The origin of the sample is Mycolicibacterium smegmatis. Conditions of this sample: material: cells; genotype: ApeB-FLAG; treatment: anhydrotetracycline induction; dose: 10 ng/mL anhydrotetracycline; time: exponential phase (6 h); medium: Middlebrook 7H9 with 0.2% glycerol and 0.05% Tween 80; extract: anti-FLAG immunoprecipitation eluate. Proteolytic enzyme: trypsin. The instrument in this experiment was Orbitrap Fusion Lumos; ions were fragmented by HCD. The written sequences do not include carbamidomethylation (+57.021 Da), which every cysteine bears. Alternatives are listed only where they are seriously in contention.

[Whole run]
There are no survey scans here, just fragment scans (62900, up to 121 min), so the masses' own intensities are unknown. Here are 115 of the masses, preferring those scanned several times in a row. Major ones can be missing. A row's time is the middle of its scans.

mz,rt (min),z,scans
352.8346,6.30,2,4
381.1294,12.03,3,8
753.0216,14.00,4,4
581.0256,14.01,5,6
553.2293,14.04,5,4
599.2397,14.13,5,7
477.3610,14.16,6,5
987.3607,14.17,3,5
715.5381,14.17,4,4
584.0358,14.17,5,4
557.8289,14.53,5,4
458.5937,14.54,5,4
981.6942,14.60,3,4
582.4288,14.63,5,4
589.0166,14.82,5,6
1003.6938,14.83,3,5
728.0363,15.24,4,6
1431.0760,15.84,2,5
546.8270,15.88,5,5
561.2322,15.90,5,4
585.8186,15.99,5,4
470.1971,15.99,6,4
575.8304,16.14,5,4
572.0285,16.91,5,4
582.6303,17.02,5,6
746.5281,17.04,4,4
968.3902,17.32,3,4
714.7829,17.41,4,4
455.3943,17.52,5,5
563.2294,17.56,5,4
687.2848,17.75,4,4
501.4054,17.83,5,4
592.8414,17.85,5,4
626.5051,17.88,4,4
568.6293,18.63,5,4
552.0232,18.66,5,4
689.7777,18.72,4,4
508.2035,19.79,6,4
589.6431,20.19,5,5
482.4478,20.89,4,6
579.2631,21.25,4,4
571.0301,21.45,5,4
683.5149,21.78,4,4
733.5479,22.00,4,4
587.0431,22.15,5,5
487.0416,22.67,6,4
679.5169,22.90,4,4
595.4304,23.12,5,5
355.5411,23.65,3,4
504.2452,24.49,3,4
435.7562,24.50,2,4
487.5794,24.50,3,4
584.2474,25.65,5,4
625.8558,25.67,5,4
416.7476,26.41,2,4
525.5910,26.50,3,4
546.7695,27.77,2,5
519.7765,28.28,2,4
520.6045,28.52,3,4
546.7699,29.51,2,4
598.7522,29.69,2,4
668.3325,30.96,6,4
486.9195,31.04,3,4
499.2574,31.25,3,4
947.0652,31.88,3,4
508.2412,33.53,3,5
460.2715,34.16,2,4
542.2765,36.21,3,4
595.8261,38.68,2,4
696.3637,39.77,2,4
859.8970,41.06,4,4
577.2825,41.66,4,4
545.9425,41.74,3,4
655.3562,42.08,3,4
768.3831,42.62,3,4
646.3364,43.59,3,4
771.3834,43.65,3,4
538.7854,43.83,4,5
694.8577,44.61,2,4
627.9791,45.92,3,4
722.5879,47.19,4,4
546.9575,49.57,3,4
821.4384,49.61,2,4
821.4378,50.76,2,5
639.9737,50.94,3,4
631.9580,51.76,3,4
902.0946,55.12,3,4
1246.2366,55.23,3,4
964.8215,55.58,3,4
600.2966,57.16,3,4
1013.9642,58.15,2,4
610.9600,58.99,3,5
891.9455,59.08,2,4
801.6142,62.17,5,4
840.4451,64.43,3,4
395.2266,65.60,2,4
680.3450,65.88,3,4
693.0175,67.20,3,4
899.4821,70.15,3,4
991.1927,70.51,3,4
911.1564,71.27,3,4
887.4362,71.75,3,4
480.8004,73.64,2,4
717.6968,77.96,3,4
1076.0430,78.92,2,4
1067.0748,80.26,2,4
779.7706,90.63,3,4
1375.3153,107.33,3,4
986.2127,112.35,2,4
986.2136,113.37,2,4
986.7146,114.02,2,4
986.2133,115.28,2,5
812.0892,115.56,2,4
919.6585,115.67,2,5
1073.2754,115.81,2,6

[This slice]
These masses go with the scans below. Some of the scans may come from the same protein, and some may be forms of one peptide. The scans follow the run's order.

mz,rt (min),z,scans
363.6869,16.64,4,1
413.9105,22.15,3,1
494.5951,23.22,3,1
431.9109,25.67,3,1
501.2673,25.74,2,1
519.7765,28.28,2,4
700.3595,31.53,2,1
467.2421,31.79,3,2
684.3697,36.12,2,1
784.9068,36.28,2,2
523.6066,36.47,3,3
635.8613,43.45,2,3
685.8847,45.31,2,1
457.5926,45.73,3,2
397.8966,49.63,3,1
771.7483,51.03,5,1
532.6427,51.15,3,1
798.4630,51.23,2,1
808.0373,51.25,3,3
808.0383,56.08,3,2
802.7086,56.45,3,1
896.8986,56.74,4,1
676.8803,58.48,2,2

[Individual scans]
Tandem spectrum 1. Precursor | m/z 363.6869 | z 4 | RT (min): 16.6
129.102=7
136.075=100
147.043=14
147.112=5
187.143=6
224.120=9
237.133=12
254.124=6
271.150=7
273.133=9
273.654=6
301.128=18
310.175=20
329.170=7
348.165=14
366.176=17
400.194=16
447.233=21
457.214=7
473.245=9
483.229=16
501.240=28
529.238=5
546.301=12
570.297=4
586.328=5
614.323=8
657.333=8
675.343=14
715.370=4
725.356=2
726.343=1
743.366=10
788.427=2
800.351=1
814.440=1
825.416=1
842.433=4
Match: YNRETLEVHYK
Estimated confidence: 99%
Protein: UvrABC system protein A (uvrA, A0QYW4)
Marked peaks:
imm. Y	136.075
internal-NRET	501.240
y3	447.233
y2	310.175
internal-HY	301.128
internal-EVH	366.176
internal-NRE	400.194
internal-EVH-H2O	348.165
y5	675.343
y4	546.301
internal-VH	237.133
y3²⁺	224.120
internal-HY-CO	273.133
y5-H2O	657.333
y5-H2O²⁺	329.170
y1-H2O	129.102
internal-NR	271.150
y4²⁺	273.654
y1	147.112
internal-EVHY	529.238
y6	788.427

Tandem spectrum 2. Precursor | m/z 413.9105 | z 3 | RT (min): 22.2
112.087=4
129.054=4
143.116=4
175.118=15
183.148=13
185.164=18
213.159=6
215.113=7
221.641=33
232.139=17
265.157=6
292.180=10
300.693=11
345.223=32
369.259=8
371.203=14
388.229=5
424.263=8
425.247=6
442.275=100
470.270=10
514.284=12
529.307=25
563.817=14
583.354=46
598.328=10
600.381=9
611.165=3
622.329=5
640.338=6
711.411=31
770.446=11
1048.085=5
Match: LVRVDQSPIGR
Estimated confidence: 99%
Protein: UvrABC system protein A (uvrA, A0QYW4)
Marked peaks:
y4	442.275
b5	583.354
y4²⁺	221.641
y3	345.223
b6	711.411
y5	529.307
a2	185.164
y2	232.139
y1	175.118
internal-RVD	371.203
y10²⁺	563.817
y9²⁺	514.284
b5²⁺	292.180
internal-VRVD	470.270
y4-H2O	424.263
b3	369.259
y2-NH3	215.113
b2	213.159
y4-NH3	425.247
y5²⁺	265.157
y6-NH3	640.338
imm. R-NH3	112.087

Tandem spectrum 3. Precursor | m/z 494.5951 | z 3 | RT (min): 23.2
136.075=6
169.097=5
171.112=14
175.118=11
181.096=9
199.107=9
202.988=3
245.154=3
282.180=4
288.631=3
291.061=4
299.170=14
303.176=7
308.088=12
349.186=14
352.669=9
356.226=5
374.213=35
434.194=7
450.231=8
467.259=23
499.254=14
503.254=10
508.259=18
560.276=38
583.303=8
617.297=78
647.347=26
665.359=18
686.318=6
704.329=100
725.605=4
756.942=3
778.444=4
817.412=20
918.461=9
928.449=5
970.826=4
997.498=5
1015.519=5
Match: LGQPAPTLSGGEAQR
Estimated confidence: 99%
Protein: UvrABC system protein A (uvrA, A0QYW4)
Marked peaks:
y7	704.329
y6	617.297
y5	560.276
y3	374.213
b7-H2O	647.347
b5	467.259
y8	817.412
b7	665.359
y10²⁺	508.259
b2	171.112
b3	299.170
y10-H2O²⁺	499.254
y1	175.118
y4	503.254
y9	918.461
internal-PT	199.107
internal-PT-H2O	181.096
y7²⁺	352.669
y12-H2O²⁺	583.303
b5-NH3	450.231
y2	303.176
y7-H2O	686.318
internal-PA	169.097
y10-H2O	997.498
y10	1015.519
b8	778.444

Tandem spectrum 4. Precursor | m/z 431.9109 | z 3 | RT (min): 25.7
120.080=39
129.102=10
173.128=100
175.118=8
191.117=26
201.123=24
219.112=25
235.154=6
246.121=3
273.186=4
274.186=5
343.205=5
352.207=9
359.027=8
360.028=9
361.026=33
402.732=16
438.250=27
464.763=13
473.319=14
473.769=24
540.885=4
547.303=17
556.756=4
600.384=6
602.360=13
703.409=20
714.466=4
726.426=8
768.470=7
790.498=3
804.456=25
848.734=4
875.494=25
Match: SLFAATTEAKVR
Estimated confidence: 99%
Protein: UvrABC system protein A (uvrA, A0QYW4)
Marked peaks:
a2	173.128
imm. F	120.080
y8²⁺	438.250
internal-FA-CO	191.117
y7	804.456
y8	875.494
internal-FA	219.112
b2	201.123
y9²⁺	473.769
y6	703.409
y10²⁺	547.303
y7²⁺	402.732
y4	473.319
y5	602.360
y9-H2O²⁺	464.763
y6²⁺	352.207
y1	175.118
y6-H2O²⁺	343.205
y2	274.186

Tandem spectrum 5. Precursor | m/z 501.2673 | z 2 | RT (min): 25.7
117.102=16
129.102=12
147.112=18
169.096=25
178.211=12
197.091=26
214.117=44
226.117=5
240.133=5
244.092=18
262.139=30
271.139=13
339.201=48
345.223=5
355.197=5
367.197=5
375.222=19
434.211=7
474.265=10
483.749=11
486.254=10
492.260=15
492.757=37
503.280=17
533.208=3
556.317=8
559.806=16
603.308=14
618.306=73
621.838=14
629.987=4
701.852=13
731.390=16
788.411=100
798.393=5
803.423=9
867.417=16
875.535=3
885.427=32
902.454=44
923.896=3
Match: VNGLDQLDK
Estimated confidence: 99%
Protein: UvrABC system protein A (uvrA, A0QYW4)
Marked peaks:
y7	788.411
y5	618.306
b2	214.117
y8	902.454
y8-NH3	885.427
y2	262.139
b2-NH3	197.091
y3	375.222
y1	147.112
internal-DQ	244.092
y4	503.280
y6	731.390
precursor-H2O²⁺	492.260
b3	271.139
y1-H2O	129.102
y4-NH3	486.254
b4-NH3	367.197

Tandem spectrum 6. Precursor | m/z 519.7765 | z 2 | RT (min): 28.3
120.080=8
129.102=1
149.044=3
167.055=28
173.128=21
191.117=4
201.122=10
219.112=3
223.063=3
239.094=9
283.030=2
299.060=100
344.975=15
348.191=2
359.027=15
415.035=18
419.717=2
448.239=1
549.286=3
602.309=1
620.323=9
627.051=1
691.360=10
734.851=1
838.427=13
Compared with scan 4, the neutral mass is about 255.17 Da lighter. The peaks in common include that scan's b2. Moved by the same mass, divided by the ion's charge: scan 4's y6 to 448.239 (y4 here), y7 to 549.286 (y5 here), y8 to 620.323 (y6 here), y10²⁺ to 419.717 (y8²⁺ here).
Match: SLFAATTEAK
Estimated confidence: 99%
Protein: UvrABC system protein A (uvrA, A0QYW4)
Marked peaks:
a2	173.128
y8	838.427
y7	691.360
b2	201.122
y6	620.323
imm. F	120.080
y5	549.286
y8²⁺	419.717
b3	348.191
y1-H2O	129.102
y6-H2O	602.309
y4	448.239

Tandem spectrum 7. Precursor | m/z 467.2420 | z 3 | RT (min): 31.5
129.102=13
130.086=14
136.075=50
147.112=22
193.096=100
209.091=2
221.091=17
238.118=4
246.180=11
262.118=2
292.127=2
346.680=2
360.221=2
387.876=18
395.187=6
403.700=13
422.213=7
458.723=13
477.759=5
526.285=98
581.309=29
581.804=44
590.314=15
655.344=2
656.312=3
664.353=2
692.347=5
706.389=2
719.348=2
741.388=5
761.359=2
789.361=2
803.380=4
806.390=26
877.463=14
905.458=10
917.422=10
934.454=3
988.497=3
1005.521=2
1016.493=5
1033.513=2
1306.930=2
Match: GYQPGRFSFNVK
Estimated confidence: 99%
Protein: UvrABC system protein A (uvrA, A0QYW4)
Marked peaks:
a2	193.096
y9²⁺	526.285
imm. Y	136.075
y10-NH3²⁺	581.804
y10-H2O²⁺	581.309
b7	806.390
y1	147.112
b2	221.091
y10²⁺	590.314
y1-NH3	130.086
b7²⁺	403.700
y1-H2O	129.102
y2	246.180
b7-NH3²⁺	395.187
internal-PGRFSF	692.347
y8²⁺	477.759
y6	741.388
y3	360.221
internal-FN	262.118
b7-NH3	789.361
internal-YQ	292.127

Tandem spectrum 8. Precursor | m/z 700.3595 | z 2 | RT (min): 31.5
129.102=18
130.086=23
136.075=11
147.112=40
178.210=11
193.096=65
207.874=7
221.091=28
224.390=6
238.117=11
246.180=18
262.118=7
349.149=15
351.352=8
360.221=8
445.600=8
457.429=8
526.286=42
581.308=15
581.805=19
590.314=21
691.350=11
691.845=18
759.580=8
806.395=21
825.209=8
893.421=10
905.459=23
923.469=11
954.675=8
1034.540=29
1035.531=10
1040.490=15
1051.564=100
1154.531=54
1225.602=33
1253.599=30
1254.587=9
Same neutral mass as scan 7, at another charge and at about the same time. Recurring here: that scan's b2, b7, y1, y2, y3, y9²⁺ and y10²⁺.
Match: GYQPGRFSFNVK
Estimated confidence: 99%
Protein: UvrABC system protein A (uvrA, A0QYW4)
Marked peaks:
y9	1051.564
a2	193.096
b10	1154.531
y9²⁺	526.286
y1	147.112
a11	1225.602
b11	1253.599
y9-NH3	1034.540
b2	221.091
y1-NH3	130.086
y10²⁺	590.314
b7	806.395
y10-NH3²⁺	581.805
precursor-NH3²⁺	691.845
y2	246.180
y1-H2O	129.102
b9	1040.490
b3	349.149
y10-H2O²⁺	581.308
precursor-H2O²⁺	691.350
imm. Y	136.075
b8	893.421
y3	360.221
internal-FN	262.118

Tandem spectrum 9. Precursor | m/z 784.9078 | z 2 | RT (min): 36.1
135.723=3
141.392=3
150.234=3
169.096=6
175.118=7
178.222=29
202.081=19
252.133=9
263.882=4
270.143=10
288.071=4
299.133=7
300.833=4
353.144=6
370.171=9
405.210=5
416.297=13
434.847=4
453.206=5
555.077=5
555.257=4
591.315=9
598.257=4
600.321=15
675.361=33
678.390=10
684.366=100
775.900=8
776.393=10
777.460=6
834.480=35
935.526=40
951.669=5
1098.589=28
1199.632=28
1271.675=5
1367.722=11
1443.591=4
Match: SNPATYTGVFDKIR
Estimated confidence: 99%
Protein: UvrABC system protein A (uvrA, A0QYW4)
Marked peaks:
y12²⁺	684.366
y8	935.526
y7	834.480
y12-H2O²⁺	675.361
y9	1098.589
y10	1199.632
b2	202.081
y10²⁺	600.321
y3	416.297
y12	1367.722
y5	678.390
internal-PAT	270.143
precursor-NH3²⁺	776.393
b4	370.171
y10-H2O²⁺	591.315
internal-PAT-H2O	252.133
precursor-H2O²⁺	775.900
y1	175.118
b3	299.133
b4-NH3	353.144
y6	777.460
internal-PA	169.096
b5-H2O	453.206
internal-TGVF	405.210

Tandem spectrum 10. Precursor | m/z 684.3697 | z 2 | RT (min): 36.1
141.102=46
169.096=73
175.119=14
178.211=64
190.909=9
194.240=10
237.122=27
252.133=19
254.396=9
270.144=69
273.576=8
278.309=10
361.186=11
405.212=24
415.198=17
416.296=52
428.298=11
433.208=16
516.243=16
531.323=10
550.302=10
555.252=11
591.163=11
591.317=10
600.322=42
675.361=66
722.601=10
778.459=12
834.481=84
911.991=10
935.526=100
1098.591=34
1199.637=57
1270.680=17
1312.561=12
Against scan 9, this peptide measures about 201.08 Da lighter. Shared peaks include that scan's y1, y3, y7, y8, y9, y10 and y10²⁺. Moved by the same mass: scan 9's b4 to 169.096 (b2 here).
Match: PATYTGVFDKIR
Estimated confidence: 99%
Protein: UvrABC system protein A (uvrA, A0QYW4)
Marked peaks:
y8	935.526
y7	834.481
b2	169.096
b3	270.144
precursor-H2O²⁺	675.361
y10	1199.637
y3	416.296
a2	141.102
y10²⁺	600.322
y9	1098.591
a4	405.212
b3-H2O	252.133
b4-H2O	415.198
y11	1270.680
b5-H2O	516.243
b4	433.208
y1	175.119
y4	531.323
y10-H2O²⁺	591.317

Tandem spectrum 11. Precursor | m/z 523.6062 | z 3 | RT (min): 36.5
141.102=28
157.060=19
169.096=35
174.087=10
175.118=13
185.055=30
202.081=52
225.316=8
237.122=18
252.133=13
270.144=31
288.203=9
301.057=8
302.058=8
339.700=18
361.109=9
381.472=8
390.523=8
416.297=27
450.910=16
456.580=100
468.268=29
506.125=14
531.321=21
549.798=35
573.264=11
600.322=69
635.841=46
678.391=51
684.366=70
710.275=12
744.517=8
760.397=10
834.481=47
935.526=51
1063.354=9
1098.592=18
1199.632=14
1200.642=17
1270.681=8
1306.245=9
The same neutral mass as scan 9, at another charge and at about the same time. The peaks in common include scan 9's y3, y5, y7, y8, y9, y10, y10²⁺ and y12²⁺.
Match: SNPATYTGVFDKIR
Estimated confidence: 99%
Protein: UvrABC system protein A (uvrA, A0QYW4)
Marked peaks:
y12³⁺	456.580
y12²⁺	684.366
y10²⁺	600.322
b2	202.081
y8	935.526
y5	678.391
y7	834.481
y11²⁺	635.841
y9²⁺	549.798
internal-PA	169.096
internal-PAT	270.144
b2-NH3	185.055
y8²⁺	468.268
internal-PA-CO	141.102
y3	416.297
y4	531.321
y9	1098.592
y5²⁺	339.700
y10 M+1	1200.642
y10	1199.632
y1	175.118
internal-PAT-H2O	252.133
a2	174.087
y2	288.203
y11	1270.681

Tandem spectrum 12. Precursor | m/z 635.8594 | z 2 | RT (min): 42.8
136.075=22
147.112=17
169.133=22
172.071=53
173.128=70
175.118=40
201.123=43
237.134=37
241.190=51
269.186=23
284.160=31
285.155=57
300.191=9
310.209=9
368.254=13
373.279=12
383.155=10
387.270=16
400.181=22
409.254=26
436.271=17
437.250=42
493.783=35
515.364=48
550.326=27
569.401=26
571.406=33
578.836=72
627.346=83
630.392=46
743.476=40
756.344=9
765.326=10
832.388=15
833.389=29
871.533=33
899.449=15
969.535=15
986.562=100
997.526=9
Match: NGLDQLDKLVR
Estimated confidence: 99%
Protein: UvrABC system protein A (uvrA, A0QYW4)
Marked peaks:
y8	986.562
precursor-NH3²⁺	627.346
y10²⁺	578.836
b3	285.155
b2	172.071
y4	515.364
y5	630.392
y1	175.118
y6	743.476
y8²⁺	493.783
y7	871.533
y9²⁺	550.326
b4	400.181
y7²⁺	436.271
y3	387.270
y8-NH3	969.535
b4-NH3	383.155
b7	756.344
b9	997.526

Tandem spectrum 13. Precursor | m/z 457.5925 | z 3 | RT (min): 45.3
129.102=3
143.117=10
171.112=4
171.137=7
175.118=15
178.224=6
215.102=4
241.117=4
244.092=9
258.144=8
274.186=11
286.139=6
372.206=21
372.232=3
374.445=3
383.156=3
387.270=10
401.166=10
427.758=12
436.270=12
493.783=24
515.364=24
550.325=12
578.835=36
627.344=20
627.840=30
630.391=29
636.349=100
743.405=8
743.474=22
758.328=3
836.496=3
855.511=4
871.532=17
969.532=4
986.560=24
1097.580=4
Against scan 12, the neutral mass is about 100.05 Da heavier. The peaks in common include that scan's y5, y6, y7, y7²⁺, y8, y8²⁺, y9²⁺ and y10²⁺. Shifted by that mass: scan 12's b9 to 1097.580 (b10 here).
Match: VN(deam)GLDQLDKLVR
Estimated confidence: 99%
Protein: UvrABC system protein A (uvrA, A0QYW4)
Marked peaks:
y11²⁺	636.349
y10²⁺	578.835
y11-NH3²⁺	627.840
y5	630.391
y4	515.364
y8	986.560
y8²⁺	493.783
y6	743.474
y11-H2O²⁺	627.344
y7	871.532
y1	175.118
y9²⁺	550.325
y7-NH3²⁺	427.758
y7²⁺	436.270
y2	274.186
internal-GL-CO	143.117
internal-N(deam)GLD	401.166
y3	387.270
internal-DQ	244.092
internal-N(deam)GL	286.139
internal-GL	171.112
b2	215.102
y8-NH3	969.532
b10	1097.580

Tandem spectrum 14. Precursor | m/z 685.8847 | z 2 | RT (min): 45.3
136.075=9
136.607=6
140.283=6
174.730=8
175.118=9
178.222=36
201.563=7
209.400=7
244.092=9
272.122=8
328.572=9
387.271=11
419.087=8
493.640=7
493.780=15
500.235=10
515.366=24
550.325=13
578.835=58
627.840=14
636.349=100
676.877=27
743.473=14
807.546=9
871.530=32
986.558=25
The same neutral mass as scan 13, in a different charge state and at about the same time. Recurring here: scan 13's y4, y6, y7, y8, y8²⁺, y9²⁺, y10²⁺ and y11²⁺.
Match: VN(deam)GLDQLDKLVR
Estimated confidence: 99%
Protein: UvrABC system protein A (uvrA, A0QYW4)
Marked peaks:
y11²⁺	636.349
y10²⁺	578.835
y7	871.530
precursor-H2O²⁺	676.877
y8	986.558
y4	515.366
y8²⁺	493.780
y11-NH3²⁺	627.840
y6	743.473
y9²⁺	550.325
y3	387.271
b5	500.235
y1	175.118
internal-DQ	244.092
b3	272.122

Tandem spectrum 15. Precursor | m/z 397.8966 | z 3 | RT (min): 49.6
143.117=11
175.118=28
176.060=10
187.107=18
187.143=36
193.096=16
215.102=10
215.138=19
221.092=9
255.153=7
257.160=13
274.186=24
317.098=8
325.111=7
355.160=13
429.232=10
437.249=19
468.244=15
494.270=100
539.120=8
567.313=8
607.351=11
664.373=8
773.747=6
Match: TLVDVGLGYVR
Estimated confidence: 99%
Protein: UvrABC system protein A (uvrA, A0QYW4)
Marked peaks:
y4	494.270
a2	187.143
y1	175.118
y2	274.186
y3	437.249
b2	215.138
internal-VD-CO	187.107
internal-GY-CO	193.096
y2-NH3	257.160
y5	607.351
internal-VD	215.102
b4	429.232
internal-GY	221.092
y6	664.373
b6-H2O	567.313

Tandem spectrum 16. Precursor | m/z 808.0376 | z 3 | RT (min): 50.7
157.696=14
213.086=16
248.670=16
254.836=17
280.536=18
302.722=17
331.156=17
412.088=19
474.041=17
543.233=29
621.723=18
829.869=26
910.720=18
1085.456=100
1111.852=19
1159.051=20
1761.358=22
Match: IEM(ox)NFLPDVYVPCEVCHGAR
Estimated confidence: 60%
Protein: UvrABC system protein A (uvrA, A0QYW4), if the peptide is right
Marked peaks:
y9	1085.456
y9²⁺	543.233
y14²⁺	829.869

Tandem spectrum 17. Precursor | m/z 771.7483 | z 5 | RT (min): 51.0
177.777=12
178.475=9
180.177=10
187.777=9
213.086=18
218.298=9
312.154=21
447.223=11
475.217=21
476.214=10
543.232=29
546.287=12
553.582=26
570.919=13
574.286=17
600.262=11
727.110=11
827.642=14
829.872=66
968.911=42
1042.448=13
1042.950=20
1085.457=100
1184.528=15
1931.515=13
Match: GGRCEACSGDGTIKIEMNFLPDVYVPCEVCHGAR
Estimated confidence: 60%
Protein: UvrABC system protein A (uvrA, A0QYW4), if the peptide is right
Marked peaks:
y9	1085.457
y14²⁺	829.872
b18²⁺	968.911
y9²⁺	543.232
y14³⁺	553.582
internal-PDVY	475.217
internal-PDV	312.154
b19²⁺ M+1	1042.950
internal-PD	213.086
internal-PDVYV	574.286
y10	1184.528
b19²⁺	1042.448
y5	600.262

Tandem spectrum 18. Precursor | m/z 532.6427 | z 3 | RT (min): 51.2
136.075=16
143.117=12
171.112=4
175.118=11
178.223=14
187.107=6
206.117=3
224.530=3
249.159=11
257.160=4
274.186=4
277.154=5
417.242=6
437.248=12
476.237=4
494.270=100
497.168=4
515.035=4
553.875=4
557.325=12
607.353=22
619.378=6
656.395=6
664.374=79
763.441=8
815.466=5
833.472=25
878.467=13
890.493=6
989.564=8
Compared with scan 15, the neutral mass is about 404.24 Da heavier. The peaks in common include that scan's y1, y2, y3, y4, y5 and y6. Shifted by that mass: that scan's b2 to 619.378 (b5 here), b4 to 833.472 (b7 here).
Match: YLKTLVDVGLGYVR
Estimated confidence: 99%
Protein: UvrABC system protein A (uvrA, A0QYW4)
Marked peaks:
y4	494.270
y6	664.374
b7	833.472
y5	607.353
imm. Y	136.075
y8	878.467
internal-GL-CO	143.117
y3	437.248
y1	175.118
a2	249.159
b9	989.564
y7	763.441
b5	619.378
b7²⁺	417.242
b7-H2O	815.466
b2	277.154
y2-NH3	257.160
y2	274.186
internal-GL	171.112

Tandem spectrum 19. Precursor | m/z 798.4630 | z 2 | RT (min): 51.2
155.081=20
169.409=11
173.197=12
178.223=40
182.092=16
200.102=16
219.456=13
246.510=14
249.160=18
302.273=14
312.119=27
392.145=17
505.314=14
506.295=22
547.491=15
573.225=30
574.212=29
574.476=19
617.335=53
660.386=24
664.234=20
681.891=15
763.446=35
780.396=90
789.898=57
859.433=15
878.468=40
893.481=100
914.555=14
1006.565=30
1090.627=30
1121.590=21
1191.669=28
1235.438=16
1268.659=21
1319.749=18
Match: YLKTLVDVGLGYVR
Estimated confidence: 90%
Protein: UvrABC system protein A (uvrA, A0QYW4)
Marked peaks:
y8	878.468
y7	763.446
y10	1090.627
y11	1191.669
y12²⁺	660.386
b4	506.295
a2	249.160
y12	1319.749
Probably co-isolated: QAEFDILYGQGISR (2+), giving b2 200.102, y6 617.335, y7 780.396, y8 893.481, y9 1006.565, y10 1121.590, y11 1268.659

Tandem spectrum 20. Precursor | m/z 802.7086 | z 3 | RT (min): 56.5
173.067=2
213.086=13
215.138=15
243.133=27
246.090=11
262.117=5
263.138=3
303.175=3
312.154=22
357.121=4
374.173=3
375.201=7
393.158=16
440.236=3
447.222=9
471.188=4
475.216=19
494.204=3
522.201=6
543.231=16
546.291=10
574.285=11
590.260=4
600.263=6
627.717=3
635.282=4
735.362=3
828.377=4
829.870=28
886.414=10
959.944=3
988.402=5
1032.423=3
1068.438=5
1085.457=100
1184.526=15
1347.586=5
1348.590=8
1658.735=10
Match: IEMNFLPDVYVPCEVCHGAR
Estimated confidence: 99%
Protein: UvrABC system protein A (uvrA, A0QYW4)
Marked peaks:
y9	1085.457
y14²⁺	829.870
b2	243.133
internal-PDV	312.154
internal-PDVY	475.216
y9²⁺	543.231
internal-MNF	393.158
a2	215.138
y10	1184.526
internal-PD	213.086
internal-MN	246.090
internal-PDVYV	574.285
y15²⁺	886.414
y14	1658.735
y11 M+1	1348.590
internal-NFL	375.201
y5	600.263
internal-EMNF	522.201
y11	1347.586
y8	988.402
y9-NH3	1068.438
internal-NF	262.117
b5	635.282
y7	828.377
b4-NH3	471.188
internal-VY	263.138
y3	303.175
y4	440.236
b3	374.173
y16²⁺	959.944

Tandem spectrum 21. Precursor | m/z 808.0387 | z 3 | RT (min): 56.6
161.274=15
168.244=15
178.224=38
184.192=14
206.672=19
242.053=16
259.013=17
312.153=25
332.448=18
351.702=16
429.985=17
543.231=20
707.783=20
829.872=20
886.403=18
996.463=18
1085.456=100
Against scan 20, the neutral mass is about 15.99 Da heavier. Recurring here: that scan's y9, y9²⁺, y14²⁺ and y15²⁺.
Match: IEM(ox)NFLPDVYVPCEVCHGAR
Estimated confidence: 60%
Protein: UvrABC system protein A (uvrA, A0QYW4), if the peptide is right
Marked peaks:
y9	1085.456
internal-PDV	312.153
y9²⁺	543.231
y14²⁺	829.872
y15²⁺	886.403

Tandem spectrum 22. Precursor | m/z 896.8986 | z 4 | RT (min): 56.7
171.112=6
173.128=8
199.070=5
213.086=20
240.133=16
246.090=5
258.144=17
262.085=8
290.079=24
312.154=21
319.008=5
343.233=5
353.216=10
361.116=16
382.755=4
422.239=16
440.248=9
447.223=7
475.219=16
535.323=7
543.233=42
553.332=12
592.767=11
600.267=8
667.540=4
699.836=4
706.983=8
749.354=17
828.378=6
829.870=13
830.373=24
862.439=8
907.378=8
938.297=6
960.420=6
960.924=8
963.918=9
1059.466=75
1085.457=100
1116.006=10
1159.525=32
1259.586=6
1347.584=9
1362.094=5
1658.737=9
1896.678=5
Relative to scan 20, the neutral mass is about 1178.46 Da heavier. Recurring here: scan 20's y5, y7, y9, y9²⁺, y11, y14 and y14²⁺.
Match: CEACSGDGTIKIEMNFLPDVYVPCEVCHGAR
Estimated confidence: 90%
Protein: UvrABC system protein A (uvrA, A0QYW4)
Marked peaks:
y9	1085.457
y9²⁺	543.233
y14²⁺ M+1	830.373
b2	290.079
internal-PDV	312.154
internal-PD	213.086
internal-PDVY	475.219
b3	361.116
y14²⁺	829.870
y10²⁺	592.767
b17²⁺	963.918
y14	1658.737
y11	1347.584
b16²⁺	907.378
a2	262.085
y5	600.267
y7	828.378
b9	938.297
internal-TIK	343.233
internal-MN	246.090

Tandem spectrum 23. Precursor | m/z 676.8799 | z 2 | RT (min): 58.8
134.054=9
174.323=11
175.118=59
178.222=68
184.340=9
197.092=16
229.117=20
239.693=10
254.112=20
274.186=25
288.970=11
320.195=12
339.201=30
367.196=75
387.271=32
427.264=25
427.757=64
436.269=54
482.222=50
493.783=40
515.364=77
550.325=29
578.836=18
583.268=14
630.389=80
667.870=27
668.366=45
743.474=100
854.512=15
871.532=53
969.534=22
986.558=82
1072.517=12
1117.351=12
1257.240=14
Compared with scan 14, this peptide measures about 18.01 Da lighter. Recurring here: that scan's y3, y4, y6, y7, y8, y8²⁺, y9²⁺ and y10²⁺. Shifted by that mass: scan 14's b3 to 254.112, b5 to 482.222.
Match: VN(-nh3)GLDQLDKLVR
Estimated confidence: 75%
Protein: UvrABC system protein A (uvrA, A0QYW4), if the peptide is right
Marked peaks:
y6	743.474
y8	986.558
y5	630.389
y4	515.364
b4	367.196
y7-NH3²⁺	427.757
y1	175.118
y7²⁺	436.269
y7	871.532
b5	482.222
precursor-NH3²⁺	668.366
y8²⁺	493.783
y3	387.271
a4	339.201
y9²⁺	550.325
precursor-H2O²⁺	667.870
y2	274.186
y7-H2O²⁺	427.264
y8-NH3	969.534
internal-LD	229.117
b3	254.112
y10²⁺	578.836
b2	197.092
y7-NH3	854.512

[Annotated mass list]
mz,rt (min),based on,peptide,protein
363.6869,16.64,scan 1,YNRETLEVHYK,uvrA
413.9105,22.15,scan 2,LVRVDQSPIGR,uvrA
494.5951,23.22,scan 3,LGQPAPTLSGGEAQR,uvrA
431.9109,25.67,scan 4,SLFAATTEAKVR,uvrA
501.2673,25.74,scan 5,VNGLDQLDK,uvrA
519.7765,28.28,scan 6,SLFAATTEAK,uvrA
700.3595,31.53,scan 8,GYQPGRFSFNVK,uvrA
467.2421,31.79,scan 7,GYQPGRFSFNVK,uvrA
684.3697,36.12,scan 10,PATYTGVFDKIR,uvrA
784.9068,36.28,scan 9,SNPATYTGVFDKIR,uvrA
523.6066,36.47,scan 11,SNPATYTGVFDKIR,uvrA
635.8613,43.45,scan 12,NGLDQLDKLVR,uvrA
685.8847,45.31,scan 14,VN(deam)GLDQLDKLVR,uvrA
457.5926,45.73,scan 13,VN(deam)GLDQLDKLVR,uvrA
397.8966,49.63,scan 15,TLVDVGLGYVR,uvrA
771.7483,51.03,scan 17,GGRCEACSGDGTIKIEMNFLPDVYVPCEVCHGAR (uncertain),"uvrA, if the peptide is right"
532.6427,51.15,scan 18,YLKTLVDVGLGYVR,uvrA
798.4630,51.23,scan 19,YLKTLVDVGLGYVR,uvrA
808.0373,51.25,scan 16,IEM(ox)NFLPDVYVPCEVCHGAR (uncertain),"uvrA, if the peptide is right"
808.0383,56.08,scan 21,IEM(ox)NFLPDVYVPCEVCHGAR (uncertain),"uvrA, if the peptide is right"
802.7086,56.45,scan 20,IEMNFLPDVYVPCEVCHGAR,uvrA
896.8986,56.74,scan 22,CEACSGDGTIKIEMNFLPDVYVPCEVCHGAR,uvrA
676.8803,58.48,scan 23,VN(-nh3)GLDQLDKLVR (uncertain),"uvrA, if the peptide is right"

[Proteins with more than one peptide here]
- Scans 1, 2, 3, 4, 5, 6, 7, 8, 9, 10, 11, 12, 13, 14, 15, 18, 19, 20 and 22: 15 peptides of UvrABC system protein A (uvrA, A0QYW4). These scans cover residues 686-705, 709-746, 750-791 and 819-847 of its 964 residues. Scans 16, 17, 21 and 23 may belong here too.